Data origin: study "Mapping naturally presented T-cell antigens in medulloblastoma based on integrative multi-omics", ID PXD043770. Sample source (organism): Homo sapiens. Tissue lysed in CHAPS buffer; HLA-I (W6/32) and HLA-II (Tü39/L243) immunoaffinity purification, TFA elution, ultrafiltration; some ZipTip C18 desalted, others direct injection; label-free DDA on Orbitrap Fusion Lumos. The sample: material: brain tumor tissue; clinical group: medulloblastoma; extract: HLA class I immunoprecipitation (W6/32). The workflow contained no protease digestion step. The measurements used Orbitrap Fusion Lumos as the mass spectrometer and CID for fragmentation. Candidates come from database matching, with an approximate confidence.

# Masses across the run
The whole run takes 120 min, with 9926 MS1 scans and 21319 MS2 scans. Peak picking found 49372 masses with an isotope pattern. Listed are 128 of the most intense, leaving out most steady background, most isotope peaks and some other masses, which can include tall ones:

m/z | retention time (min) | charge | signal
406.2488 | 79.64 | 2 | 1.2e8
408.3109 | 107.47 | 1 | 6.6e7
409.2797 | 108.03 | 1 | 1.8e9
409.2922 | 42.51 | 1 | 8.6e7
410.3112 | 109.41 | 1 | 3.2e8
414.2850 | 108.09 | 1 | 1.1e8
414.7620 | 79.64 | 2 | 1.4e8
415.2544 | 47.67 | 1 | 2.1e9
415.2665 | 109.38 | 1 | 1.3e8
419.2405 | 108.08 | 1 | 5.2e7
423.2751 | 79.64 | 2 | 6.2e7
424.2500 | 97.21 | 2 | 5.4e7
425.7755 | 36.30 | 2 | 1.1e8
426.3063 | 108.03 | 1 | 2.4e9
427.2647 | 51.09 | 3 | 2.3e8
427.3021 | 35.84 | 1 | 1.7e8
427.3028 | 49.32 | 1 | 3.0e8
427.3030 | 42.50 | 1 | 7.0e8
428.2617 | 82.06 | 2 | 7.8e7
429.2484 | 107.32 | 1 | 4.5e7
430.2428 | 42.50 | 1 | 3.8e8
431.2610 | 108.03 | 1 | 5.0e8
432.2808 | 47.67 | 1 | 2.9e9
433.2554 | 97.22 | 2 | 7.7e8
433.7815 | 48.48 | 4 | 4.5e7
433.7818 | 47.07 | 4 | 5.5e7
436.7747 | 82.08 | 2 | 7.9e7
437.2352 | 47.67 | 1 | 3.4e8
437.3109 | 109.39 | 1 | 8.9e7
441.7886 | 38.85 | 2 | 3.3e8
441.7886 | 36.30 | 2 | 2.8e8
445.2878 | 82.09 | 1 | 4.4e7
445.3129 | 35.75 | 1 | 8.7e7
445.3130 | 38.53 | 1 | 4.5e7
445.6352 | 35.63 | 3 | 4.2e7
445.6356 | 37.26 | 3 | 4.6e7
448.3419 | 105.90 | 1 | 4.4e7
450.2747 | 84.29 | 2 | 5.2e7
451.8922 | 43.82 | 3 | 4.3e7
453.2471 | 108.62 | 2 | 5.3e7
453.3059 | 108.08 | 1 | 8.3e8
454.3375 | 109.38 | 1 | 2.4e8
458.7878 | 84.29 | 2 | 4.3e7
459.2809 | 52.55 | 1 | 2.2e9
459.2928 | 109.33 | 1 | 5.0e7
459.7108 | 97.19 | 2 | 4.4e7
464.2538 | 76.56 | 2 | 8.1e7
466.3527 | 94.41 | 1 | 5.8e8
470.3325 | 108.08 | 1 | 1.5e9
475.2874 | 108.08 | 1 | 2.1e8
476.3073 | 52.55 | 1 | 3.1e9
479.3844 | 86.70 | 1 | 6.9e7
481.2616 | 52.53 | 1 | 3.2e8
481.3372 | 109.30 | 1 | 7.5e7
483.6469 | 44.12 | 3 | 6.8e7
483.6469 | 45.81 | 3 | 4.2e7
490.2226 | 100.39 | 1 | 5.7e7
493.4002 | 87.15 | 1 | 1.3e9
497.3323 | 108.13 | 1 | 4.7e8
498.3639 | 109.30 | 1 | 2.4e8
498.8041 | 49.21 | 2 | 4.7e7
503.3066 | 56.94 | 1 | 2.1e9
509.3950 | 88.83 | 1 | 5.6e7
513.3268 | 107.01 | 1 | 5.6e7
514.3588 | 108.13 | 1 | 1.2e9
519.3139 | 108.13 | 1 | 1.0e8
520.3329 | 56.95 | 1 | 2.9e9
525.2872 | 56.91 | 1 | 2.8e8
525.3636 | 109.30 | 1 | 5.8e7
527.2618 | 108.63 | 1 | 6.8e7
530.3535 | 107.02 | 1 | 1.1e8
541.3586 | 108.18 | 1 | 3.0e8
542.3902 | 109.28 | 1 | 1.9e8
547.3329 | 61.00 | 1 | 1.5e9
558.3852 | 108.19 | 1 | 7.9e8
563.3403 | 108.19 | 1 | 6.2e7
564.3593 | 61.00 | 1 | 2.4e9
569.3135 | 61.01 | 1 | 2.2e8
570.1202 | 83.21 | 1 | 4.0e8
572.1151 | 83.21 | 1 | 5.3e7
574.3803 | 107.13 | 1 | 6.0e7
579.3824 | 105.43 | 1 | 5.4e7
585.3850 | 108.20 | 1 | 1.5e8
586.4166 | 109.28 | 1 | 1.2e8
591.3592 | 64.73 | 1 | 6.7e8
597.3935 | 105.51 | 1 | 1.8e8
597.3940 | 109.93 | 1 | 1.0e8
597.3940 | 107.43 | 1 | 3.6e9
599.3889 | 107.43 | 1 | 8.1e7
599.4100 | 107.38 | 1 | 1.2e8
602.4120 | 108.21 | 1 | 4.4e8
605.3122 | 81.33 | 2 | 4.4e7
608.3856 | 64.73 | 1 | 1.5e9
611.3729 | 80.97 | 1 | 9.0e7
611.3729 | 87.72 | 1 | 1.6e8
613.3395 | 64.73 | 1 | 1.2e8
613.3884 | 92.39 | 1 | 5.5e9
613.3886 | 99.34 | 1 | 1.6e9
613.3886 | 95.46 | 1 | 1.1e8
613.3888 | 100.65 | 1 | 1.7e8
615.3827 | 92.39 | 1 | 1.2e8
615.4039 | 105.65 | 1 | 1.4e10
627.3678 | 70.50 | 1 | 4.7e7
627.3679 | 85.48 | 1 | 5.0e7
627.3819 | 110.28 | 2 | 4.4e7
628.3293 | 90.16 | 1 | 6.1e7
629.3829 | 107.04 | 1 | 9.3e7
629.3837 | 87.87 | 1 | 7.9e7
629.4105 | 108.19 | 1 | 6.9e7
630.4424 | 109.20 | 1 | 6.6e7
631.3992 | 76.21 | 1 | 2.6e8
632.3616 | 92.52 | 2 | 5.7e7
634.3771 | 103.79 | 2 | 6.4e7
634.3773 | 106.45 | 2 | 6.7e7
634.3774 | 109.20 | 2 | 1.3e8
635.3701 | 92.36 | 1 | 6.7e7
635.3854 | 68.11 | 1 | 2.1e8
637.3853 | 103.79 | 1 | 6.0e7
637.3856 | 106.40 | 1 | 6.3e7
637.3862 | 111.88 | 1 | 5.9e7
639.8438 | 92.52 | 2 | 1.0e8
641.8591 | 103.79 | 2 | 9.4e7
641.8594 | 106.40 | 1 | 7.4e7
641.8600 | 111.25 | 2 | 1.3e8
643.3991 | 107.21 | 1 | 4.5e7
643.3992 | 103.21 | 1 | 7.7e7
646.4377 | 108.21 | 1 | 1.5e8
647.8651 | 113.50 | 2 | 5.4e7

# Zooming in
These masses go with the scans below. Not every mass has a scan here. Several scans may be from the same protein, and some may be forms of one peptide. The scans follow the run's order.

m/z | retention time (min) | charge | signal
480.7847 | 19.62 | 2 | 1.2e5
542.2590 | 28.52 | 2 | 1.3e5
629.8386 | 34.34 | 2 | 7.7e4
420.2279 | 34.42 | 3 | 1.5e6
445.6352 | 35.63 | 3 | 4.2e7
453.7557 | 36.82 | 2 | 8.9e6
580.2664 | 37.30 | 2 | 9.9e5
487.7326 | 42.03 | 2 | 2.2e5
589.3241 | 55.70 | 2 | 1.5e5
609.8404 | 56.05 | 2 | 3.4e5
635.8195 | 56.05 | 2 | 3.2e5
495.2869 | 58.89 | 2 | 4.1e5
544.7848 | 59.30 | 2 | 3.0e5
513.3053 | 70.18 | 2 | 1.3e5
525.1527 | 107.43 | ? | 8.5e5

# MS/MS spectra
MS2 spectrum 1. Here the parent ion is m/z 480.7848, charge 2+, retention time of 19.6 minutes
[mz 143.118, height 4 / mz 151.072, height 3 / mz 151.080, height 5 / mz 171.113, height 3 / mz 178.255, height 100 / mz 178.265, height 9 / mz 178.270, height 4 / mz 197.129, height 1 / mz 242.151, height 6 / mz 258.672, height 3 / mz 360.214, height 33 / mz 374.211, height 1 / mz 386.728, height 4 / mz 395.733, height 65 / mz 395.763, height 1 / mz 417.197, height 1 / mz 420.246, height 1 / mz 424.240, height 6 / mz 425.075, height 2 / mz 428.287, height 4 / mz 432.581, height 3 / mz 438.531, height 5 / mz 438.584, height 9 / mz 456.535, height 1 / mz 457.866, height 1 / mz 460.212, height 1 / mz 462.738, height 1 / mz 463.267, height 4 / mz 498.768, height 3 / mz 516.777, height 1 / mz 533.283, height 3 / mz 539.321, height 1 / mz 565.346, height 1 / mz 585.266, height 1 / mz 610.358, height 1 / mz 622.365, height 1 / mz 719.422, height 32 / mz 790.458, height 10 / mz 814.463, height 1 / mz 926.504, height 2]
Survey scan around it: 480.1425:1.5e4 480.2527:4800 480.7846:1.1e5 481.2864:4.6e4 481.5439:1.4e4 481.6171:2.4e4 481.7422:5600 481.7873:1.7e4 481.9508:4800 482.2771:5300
Best hit: AVAPGHPLAK (prob. 0.99)
Protein: Choline/ethanolamine transporter FLVCR1 (FLVCR1, Q9Y5Y0)
Fragment assignments: 143.118: a2, 171.113: b2, 242.151: b3, 360.214: y7^2+, 395.733: y8^2+, 428.287: y4, 533.283: b6, 565.346: y5, 622.365: y6, 719.422: y7, 790.458: y8, 814.463: b9

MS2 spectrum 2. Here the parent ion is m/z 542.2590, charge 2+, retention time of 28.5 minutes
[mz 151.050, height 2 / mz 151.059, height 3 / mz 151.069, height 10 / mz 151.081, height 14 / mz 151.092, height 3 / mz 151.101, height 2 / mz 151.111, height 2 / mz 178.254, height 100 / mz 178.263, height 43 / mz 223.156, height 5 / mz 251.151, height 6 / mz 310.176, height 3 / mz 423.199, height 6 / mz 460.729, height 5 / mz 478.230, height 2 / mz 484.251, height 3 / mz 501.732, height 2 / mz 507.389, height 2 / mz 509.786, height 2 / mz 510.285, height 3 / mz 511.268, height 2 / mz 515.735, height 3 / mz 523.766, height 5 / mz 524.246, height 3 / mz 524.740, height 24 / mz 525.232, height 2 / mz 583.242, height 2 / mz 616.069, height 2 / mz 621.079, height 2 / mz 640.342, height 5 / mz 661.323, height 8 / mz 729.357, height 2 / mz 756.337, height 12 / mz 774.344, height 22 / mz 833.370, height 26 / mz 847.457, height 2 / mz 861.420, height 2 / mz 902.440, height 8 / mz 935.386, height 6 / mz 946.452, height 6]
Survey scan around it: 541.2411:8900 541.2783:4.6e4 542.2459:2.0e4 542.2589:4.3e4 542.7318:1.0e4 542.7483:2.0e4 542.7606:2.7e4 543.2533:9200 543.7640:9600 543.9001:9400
Best hit: HIGDTSYKY (prob. 0.99)
Protein: Zinc finger protein 430 (ZNF430, Q9H8G1)
Fragment assignments: 223.156: a2, 251.151: b2, 310.176: y2, 423.199: b4, 524.246: b5, 661.323: y5, 756.337: b7-H2O, 774.344: b7, 833.370: y7, 902.440: b8, 946.452: y8

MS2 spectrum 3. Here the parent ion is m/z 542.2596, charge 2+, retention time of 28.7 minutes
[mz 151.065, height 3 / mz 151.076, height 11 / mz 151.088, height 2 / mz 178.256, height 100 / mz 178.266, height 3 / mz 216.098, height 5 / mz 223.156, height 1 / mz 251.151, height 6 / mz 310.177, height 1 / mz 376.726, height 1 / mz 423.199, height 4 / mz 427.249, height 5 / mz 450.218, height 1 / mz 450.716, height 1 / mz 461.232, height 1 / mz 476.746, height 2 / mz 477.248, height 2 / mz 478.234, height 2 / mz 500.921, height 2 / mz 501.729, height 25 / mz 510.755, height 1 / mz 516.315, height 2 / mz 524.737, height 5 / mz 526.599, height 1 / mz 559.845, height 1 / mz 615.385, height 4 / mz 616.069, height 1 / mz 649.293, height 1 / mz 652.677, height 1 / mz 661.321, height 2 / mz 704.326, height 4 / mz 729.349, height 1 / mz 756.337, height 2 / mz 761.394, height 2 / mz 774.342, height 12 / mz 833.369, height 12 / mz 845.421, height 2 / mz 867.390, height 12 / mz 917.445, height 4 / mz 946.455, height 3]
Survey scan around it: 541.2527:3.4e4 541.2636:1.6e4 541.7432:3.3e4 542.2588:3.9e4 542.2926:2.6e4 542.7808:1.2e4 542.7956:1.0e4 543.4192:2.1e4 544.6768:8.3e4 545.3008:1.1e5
Same precursor as scan 2 and at about the same time. Recurring here: that scan's b2, b4, b7, y2, y5, y7 and y8.
Best hit: HIGDTSYKY (prob. 0.99)
Protein: Zinc finger protein 430 (ZNF430, Q9H8G1)
Fragment assignments: 223.156: a2, 251.151: b2, 310.177: y2, 423.199: b4, 661.321: y5, 756.337: b7-H2O, 774.342: b7, 833.369: y7, 946.455: y8

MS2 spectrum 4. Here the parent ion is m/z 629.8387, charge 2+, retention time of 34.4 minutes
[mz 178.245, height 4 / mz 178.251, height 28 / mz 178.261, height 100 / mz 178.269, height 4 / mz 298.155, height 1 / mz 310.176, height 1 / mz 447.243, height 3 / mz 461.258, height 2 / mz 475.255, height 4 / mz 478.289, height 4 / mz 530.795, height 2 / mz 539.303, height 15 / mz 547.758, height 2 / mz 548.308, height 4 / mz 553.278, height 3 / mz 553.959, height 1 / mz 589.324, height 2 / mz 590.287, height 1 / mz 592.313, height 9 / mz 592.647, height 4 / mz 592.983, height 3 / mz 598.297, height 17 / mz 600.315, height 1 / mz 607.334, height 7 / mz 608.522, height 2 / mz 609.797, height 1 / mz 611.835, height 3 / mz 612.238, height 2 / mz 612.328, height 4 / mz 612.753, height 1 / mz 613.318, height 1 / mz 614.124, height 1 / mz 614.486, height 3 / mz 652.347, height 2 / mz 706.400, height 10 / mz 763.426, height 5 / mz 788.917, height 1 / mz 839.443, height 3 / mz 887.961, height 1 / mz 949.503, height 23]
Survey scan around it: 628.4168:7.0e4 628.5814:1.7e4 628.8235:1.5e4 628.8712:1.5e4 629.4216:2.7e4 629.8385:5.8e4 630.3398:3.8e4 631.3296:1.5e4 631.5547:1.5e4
Best hit: RLAHEVGWKY (prob. 0.99)
Protein: Large ribosomal subunit protein uL13 (RPL13A, P40429)
Fragment assignments: 310.176: y2, 461.258: b4-NH3, 475.255: b8^2+, 478.289: b4, 539.303: b9^2+, 553.278: y4, 589.324: b5-H2O, 607.334: b5, 652.347: y5, 706.400: b6, 763.426: b7, 949.503: b8

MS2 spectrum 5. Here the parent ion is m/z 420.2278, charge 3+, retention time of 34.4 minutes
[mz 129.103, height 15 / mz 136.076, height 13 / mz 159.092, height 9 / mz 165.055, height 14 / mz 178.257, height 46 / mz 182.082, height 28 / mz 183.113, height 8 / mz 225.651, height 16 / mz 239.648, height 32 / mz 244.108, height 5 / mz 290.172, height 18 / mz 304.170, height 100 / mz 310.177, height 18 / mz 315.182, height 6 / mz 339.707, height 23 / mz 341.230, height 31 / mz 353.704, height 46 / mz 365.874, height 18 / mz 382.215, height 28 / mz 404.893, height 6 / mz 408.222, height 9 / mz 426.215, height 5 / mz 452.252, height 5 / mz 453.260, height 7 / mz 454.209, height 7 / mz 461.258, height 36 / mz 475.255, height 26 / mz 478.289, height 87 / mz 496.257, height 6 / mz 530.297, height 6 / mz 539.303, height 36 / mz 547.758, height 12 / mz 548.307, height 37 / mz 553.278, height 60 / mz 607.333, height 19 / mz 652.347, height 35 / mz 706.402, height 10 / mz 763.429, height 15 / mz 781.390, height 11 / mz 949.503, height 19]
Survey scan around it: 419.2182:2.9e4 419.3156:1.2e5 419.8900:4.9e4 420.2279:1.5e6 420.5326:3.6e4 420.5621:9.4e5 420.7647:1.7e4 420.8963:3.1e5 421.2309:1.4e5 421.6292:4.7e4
Same neutral mass as scan 4, in a different charge state and at about the same time. Shared peaks include scan 4's b6, b7, b8, b8^2+, b9^2+, y2, y4 and y5.
Best hit: RLAHEVGWKY (prob. 0.99)
Protein: Large ribosomal subunit protein uL13 (RPL13A, P40429)
Fragment assignments: 136.076: Imm-Y, 159.092: Imm-W, 182.082: y1, 239.648: b4^2+, 244.108: internal GW, 304.170: b5^2+, 310.177: y2, 315.182: internal WK, 341.230: b3, 353.704: b6^2+, 382.215: b7^2+, 475.255: b8^2+, 478.289: b4, 496.257: y3, 530.297: b9-H2O^2+, 539.303: b9^2+, 553.278: y4, 607.333: b5, 652.347: y5, 706.402: b6, 763.429: b7, 781.390: y6, 949.503: b8

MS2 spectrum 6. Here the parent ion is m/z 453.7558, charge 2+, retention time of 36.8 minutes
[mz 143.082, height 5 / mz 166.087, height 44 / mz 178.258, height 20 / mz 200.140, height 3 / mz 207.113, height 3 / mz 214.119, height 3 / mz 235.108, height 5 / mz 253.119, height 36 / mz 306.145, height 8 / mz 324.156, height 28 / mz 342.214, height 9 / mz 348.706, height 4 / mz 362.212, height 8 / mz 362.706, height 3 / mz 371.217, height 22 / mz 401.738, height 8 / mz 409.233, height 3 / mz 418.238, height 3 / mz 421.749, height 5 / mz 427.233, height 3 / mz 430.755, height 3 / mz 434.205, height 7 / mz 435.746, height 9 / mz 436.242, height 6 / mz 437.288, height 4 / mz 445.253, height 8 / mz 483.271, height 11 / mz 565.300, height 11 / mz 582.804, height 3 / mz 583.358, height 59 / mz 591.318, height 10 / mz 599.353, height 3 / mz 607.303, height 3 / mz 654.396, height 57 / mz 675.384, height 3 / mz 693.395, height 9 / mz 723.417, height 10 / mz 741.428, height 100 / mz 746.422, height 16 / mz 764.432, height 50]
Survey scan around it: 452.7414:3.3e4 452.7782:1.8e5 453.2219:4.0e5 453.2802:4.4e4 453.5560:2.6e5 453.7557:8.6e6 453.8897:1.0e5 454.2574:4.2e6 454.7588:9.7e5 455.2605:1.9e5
Best hit: AAAKIQASF (prob. 0.99)
Protein: Neurogranin (NRGN, Q92686)
Fragment assignments: 143.082: b2, 166.087: y1, 200.140: internal AK, 214.119: b3, 235.108: y2-H2O, 253.119: y2, 306.145: y3-H2O, 324.156: y3, 342.214: b4, 362.212: b8-H2O^2+, 362.706: b8-NH3^2+, 371.217: b8^2+, 409.233: y8-H2O^2+, 418.238: y8^2+, 434.205: y4-H2O, 437.288: b5-H2O, 565.300: y5, 583.358: b6, 654.396: b7, 675.384: y6-H2O, 693.395: y6, 723.417: b8-H2O, 741.428: b8, 746.422: y7-H2O, 764.432: y7

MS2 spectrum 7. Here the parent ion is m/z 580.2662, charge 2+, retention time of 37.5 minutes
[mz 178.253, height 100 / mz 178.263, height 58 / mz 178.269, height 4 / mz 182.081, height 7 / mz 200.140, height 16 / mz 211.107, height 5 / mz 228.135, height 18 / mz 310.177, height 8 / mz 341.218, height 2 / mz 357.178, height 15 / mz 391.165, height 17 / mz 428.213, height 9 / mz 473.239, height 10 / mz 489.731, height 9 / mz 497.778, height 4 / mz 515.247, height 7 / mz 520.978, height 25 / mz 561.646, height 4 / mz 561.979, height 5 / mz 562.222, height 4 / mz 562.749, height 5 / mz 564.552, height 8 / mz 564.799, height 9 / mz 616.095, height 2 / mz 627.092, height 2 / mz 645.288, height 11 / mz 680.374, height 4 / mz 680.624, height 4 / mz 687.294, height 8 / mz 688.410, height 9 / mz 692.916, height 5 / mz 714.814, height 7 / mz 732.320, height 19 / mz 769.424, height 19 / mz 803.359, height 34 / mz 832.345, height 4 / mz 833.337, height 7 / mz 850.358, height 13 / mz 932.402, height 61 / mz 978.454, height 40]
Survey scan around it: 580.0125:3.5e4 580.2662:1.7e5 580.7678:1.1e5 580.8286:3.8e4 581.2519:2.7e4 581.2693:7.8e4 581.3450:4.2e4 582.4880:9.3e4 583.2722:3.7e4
Best hit: NLEASGDYKY (prob. 0.99)
Protein: X-ray repair cross-complementing protein 6 (XRCC6, P12956)
Fragment assignments: 182.081: y1, 200.140: a2, 211.107: b2-NH3, 228.135: b2, 310.177: y2, 357.178: b3, 428.213: b4, 473.239: y3, 489.731: b9^2+, 515.247: b5, 645.288: y5, 687.294: b7, 732.320: y6, 803.359: y7, 832.345: b8-H2O, 833.337: b8-NH3, 850.358: b8, 932.402: y8, 978.454: b9

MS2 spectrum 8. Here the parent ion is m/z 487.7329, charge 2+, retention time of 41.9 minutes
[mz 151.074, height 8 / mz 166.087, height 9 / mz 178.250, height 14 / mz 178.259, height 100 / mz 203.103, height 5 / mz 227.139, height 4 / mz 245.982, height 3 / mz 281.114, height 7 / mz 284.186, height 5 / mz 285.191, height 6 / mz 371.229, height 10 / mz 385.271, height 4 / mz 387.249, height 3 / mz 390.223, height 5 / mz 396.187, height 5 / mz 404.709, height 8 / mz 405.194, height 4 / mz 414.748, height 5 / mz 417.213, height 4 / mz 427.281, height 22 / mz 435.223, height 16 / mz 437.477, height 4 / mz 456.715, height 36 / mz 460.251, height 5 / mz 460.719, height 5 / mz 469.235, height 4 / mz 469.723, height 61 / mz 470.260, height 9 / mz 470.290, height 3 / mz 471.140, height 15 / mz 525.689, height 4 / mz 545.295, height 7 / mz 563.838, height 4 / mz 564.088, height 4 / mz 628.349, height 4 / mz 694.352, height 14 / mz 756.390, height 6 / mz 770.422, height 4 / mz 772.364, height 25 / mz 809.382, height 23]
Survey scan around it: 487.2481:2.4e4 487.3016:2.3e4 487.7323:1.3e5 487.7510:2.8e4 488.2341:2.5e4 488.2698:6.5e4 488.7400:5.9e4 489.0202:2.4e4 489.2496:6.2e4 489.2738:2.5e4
Best hit: TTTRSFDF (prob. 0.99)
Protein: FACT complex subunit SSRP1 (SSRP1, Q08945)
Fragment assignments: 166.087: y1, 203.103: b2, 281.114: y2, 396.187: b7-H2O^2+, 405.194: b7^2+, 460.251: b4, 694.352: b6, 772.364: y6, 809.382: b7

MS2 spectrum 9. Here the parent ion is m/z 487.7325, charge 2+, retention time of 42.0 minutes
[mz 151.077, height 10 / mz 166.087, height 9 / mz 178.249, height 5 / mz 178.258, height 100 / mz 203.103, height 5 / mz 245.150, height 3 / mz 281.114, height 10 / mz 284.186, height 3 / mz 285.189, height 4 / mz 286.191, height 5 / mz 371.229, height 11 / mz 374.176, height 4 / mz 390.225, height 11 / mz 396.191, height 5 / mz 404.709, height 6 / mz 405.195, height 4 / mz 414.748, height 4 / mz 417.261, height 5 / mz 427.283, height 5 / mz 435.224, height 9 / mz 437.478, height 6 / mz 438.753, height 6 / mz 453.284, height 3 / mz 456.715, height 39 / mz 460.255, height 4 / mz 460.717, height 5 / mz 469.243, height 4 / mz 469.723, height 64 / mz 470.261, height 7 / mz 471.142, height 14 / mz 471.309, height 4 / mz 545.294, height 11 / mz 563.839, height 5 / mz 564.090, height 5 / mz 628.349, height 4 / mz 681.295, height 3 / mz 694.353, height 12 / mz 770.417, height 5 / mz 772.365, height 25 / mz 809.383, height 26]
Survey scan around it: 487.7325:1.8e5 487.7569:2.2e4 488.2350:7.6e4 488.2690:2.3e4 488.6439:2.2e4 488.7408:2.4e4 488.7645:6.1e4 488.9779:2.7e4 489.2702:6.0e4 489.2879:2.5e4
Same precursor as scan 8 and at about the same time. Recurring here: scan 8's b2, b4, b6, b7, b7^2+, y1, y2 and y6.
Best hit: TTTRSFDF (prob. 0.90)
Protein: FACT complex subunit SSRP1 (SSRP1, Q08945)
Fragment assignments: 166.087: y1, 203.103: b2, 281.114: y2, 396.191: b7-H2O^2+, 405.195: b7^2+, 460.255: b4, 694.353: b6, 772.365: y6, 809.383: b7

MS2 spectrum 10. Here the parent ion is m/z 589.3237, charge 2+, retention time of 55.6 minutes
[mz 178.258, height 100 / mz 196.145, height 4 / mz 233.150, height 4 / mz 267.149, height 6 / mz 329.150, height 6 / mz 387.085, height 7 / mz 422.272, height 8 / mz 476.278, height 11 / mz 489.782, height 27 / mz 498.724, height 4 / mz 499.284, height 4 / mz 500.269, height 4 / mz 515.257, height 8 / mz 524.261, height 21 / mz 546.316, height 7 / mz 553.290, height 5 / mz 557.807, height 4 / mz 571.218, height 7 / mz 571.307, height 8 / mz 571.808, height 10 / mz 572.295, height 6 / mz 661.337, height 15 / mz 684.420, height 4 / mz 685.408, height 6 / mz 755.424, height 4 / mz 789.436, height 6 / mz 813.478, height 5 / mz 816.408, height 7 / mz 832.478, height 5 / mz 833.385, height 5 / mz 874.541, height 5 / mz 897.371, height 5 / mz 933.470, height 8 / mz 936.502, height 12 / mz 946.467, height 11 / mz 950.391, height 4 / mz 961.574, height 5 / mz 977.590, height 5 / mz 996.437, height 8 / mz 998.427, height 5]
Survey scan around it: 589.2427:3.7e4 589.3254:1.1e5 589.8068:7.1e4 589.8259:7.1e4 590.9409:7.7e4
Best hit: QLFKGKFFY (prob. 0.99)
Protein: Voltage-dependent R-type calcium channel subunit alpha-1E (CACNA1E, Q15878) (or a close relative)
Fragment assignments: 329.150: y2, 489.782: b8-H2O^2+, 661.337: y5, 684.420: b6-H2O, 685.408: b6-NH3, 789.436: y6, 832.478: b7-NH3, 936.502: y7

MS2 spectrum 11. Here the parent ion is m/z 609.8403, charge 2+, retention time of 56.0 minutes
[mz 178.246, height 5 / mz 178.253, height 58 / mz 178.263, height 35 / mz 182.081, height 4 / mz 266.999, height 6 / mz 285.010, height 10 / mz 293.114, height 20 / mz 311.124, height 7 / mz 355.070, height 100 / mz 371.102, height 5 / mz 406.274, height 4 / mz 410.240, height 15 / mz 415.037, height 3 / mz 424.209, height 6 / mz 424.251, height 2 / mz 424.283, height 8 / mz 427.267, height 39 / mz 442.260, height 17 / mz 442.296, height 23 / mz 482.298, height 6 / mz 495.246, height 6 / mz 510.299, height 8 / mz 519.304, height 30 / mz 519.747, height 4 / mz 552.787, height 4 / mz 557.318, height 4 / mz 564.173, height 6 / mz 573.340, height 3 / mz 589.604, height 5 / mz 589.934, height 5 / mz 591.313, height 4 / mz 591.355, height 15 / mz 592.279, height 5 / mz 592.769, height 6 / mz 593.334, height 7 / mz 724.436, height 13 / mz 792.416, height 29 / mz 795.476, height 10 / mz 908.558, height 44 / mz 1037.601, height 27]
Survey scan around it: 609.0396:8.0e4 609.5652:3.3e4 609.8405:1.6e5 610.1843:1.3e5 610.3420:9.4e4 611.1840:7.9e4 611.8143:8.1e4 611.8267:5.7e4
Best hit: KIGQPSIALEY (prob. 0.99)
Protein: N-alpha-acetyltransferase 15, NatA auxiliary subunit (NAA15, Q9BXJ9)
Fragment assignments: 182.081: y1, 293.114: y2-H2O, 311.124: y2, 410.240: b4-NH3, 424.209: y3, 427.267: b4, 482.298: internal PSIAL, 495.246: y4, 510.299: b10-H2O^2+, 519.304: b10^2+, 724.436: b7, 792.416: y7, 795.476: b8, 908.558: b9, 1037.601: b10

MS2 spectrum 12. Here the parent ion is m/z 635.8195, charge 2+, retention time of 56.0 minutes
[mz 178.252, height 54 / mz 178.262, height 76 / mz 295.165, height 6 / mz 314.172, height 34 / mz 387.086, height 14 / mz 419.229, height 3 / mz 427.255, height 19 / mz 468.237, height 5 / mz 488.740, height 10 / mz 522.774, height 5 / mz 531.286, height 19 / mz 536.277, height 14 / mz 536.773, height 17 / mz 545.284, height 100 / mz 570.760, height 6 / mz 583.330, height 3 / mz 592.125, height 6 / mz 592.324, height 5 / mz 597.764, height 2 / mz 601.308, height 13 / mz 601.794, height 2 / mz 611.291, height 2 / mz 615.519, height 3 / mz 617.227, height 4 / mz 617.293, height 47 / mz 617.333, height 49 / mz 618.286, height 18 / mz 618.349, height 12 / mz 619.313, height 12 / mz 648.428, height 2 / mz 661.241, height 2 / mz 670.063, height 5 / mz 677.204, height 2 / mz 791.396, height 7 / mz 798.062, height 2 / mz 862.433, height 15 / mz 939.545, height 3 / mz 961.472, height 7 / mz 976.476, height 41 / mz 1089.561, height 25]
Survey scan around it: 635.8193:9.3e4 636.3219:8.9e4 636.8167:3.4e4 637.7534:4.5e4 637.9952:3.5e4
Best hit: KLFSDEAANIY (prob. 0.90)
Protein: Cleavage stimulation factor subunit 3 (CSTF3, Q12996)
Fragment assignments: 295.165: y2, 488.740: b9^2+, 536.277: b10-H2O^2+, 536.773: b10-NH3^2+, 545.284: b10^2+, 791.396: b7, 862.433: b8, 976.476: b9, 1089.561: b10

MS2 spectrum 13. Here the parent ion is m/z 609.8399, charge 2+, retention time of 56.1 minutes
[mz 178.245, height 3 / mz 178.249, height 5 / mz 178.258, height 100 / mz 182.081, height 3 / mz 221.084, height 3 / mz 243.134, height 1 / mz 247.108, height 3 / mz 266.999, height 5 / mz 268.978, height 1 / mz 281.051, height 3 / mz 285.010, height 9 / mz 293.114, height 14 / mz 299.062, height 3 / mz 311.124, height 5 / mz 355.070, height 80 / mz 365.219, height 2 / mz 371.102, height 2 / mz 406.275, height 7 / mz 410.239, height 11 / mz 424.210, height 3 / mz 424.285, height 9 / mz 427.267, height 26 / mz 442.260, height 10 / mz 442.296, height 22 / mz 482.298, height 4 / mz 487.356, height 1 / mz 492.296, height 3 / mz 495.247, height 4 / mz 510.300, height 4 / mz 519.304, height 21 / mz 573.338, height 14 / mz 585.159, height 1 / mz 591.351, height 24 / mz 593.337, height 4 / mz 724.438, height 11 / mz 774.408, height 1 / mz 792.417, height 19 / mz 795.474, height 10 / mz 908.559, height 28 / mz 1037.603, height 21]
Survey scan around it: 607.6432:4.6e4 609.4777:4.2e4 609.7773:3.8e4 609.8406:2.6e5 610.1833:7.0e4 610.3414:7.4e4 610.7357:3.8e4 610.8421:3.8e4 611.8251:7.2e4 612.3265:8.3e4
Same precursor as scan 11 and at about the same time. Shared peaks include scan 11's b9, b10, b10^2+, y1, y2, y3, y4 and y7.
Best hit: KIGQPSIALEY (prob. 0.99)
Protein: N-alpha-acetyltransferase 15, NatA auxiliary subunit (NAA15, Q9BXJ9)
Fragment assignments: 182.081: y1, 293.114: y2-H2O, 311.124: y2, 410.239: b4-NH3, 424.210: y3, 427.267: b4, 482.298: internal PSIAL, 495.247: y4, 510.300: b10-H2O^2+, 519.304: b10^2+, 593.337: b6-H2O, 724.438: b7, 774.408: y7-H2O, 792.417: y7, 795.474: b8, 908.559: b9, 1037.603: b10

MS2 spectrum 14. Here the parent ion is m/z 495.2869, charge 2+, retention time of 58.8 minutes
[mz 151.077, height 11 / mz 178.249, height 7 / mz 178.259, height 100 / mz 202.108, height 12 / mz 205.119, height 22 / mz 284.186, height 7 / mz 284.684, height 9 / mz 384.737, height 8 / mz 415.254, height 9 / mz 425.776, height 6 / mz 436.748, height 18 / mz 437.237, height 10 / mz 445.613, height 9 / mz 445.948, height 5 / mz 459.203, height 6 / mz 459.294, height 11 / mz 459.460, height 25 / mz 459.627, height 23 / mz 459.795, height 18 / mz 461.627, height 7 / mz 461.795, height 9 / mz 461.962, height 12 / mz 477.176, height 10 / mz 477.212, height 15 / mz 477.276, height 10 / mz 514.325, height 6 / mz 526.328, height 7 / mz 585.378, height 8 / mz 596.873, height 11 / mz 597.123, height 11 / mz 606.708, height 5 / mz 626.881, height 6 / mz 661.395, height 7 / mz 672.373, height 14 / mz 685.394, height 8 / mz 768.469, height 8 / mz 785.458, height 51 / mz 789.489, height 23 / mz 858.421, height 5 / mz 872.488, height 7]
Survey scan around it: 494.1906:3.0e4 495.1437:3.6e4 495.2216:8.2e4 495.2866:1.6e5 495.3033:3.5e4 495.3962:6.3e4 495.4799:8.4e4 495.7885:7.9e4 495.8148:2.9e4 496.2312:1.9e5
Best hit: AEKFPVISV (prob. 0.99)
Protein: Sorting nexin-18 (SNX18, Q96RF0)
Fragment assignments: 205.119: y2, 436.748: b8^2+, 514.325: y5, 661.395: y6, 672.373: b6, 785.458: b7, 789.489: y7, 872.488: b8

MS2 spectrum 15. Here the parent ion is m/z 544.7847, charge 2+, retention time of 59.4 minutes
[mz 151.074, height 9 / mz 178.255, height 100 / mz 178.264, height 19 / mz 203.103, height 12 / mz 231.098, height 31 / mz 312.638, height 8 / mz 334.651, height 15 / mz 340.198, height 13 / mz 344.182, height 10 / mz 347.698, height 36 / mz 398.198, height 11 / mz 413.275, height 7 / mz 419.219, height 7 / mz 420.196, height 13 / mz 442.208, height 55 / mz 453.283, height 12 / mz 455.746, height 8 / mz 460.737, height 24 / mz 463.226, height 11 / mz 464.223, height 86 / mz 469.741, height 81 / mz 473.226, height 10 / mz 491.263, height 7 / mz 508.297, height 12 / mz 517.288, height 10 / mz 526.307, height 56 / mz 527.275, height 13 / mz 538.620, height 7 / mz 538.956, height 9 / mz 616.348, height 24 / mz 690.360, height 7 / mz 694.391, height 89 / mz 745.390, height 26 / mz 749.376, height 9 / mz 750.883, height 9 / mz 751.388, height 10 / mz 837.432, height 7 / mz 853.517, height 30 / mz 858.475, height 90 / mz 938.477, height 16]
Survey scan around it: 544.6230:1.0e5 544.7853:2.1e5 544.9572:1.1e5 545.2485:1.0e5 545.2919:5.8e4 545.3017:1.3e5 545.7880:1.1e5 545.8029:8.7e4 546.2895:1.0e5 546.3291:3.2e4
Best hit: TELEYIHAL (prob. 0.99)
Protein: Exocyst complex component 4 (EXOC4, Q96A65)
Fragment assignments: 203.103: a2, 231.098: b2, 340.198: y3, 344.182: b3, 453.283: y4, 473.226: b4, 616.348: y5, 745.390: y6, 749.376: b6, 858.475: y7

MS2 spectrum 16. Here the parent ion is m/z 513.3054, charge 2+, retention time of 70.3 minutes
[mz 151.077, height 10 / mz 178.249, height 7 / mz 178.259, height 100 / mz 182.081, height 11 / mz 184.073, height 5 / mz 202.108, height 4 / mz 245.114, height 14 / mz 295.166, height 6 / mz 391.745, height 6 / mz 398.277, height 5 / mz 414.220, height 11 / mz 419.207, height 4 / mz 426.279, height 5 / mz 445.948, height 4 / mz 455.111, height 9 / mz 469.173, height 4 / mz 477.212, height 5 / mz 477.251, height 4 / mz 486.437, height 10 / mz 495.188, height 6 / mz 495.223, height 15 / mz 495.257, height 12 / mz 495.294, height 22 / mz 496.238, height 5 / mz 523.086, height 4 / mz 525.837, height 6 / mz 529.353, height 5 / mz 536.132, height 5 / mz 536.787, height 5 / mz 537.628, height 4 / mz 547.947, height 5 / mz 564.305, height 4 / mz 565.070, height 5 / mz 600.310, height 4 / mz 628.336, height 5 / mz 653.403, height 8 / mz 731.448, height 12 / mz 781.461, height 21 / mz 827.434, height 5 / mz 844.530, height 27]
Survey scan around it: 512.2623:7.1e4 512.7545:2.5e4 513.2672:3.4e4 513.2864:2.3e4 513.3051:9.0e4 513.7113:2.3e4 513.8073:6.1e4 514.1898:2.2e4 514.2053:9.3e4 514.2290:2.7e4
Best hit: KIGVFSVLY (prob. 0.90)
Protein: Frizzled-4 (FZD4, Q9ULV1)
Fragment assignments: 182.081: y1, 295.166: y2, 398.277: b4, 628.336: y5, 731.448: b7, 844.530: b8

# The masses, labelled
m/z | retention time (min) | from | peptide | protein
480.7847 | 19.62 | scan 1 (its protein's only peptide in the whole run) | AVAPGHPLAK | FLVCR1 (rests on one peptide)
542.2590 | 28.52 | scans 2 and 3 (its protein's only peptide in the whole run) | HIGDTSYKY | ZNF430 (rests on one peptide)
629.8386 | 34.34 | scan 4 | RLAHEVGWKY | RPL13A
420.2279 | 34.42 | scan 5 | RLAHEVGWKY | RPL13A
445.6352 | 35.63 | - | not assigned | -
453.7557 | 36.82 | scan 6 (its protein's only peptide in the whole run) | AAAKIQASF | NRGN (rests on one peptide)
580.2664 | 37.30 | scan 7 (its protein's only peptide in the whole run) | NLEASGDYKY | XRCC6 (rests on one peptide)
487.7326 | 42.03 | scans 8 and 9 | TTTRSFDF | SSRP1
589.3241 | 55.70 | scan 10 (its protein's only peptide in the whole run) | QLFKGKFFY | CACNA1E (or a close relative) (rests on one peptide)
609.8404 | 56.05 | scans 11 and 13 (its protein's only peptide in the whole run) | KIGQPSIALEY | NAA15 (rests on one peptide)
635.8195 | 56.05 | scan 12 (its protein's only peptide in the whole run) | KLFSDEAANIY | CSTF3 (rests on one peptide)
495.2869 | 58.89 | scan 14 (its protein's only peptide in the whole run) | AEKFPVISV | SNX18 (rests on one peptide)
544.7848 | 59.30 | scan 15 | TELEYIHAL | EXOC4
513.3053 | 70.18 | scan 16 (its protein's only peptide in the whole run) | KIGVFSVLY | FZD4 (rests on one peptide)
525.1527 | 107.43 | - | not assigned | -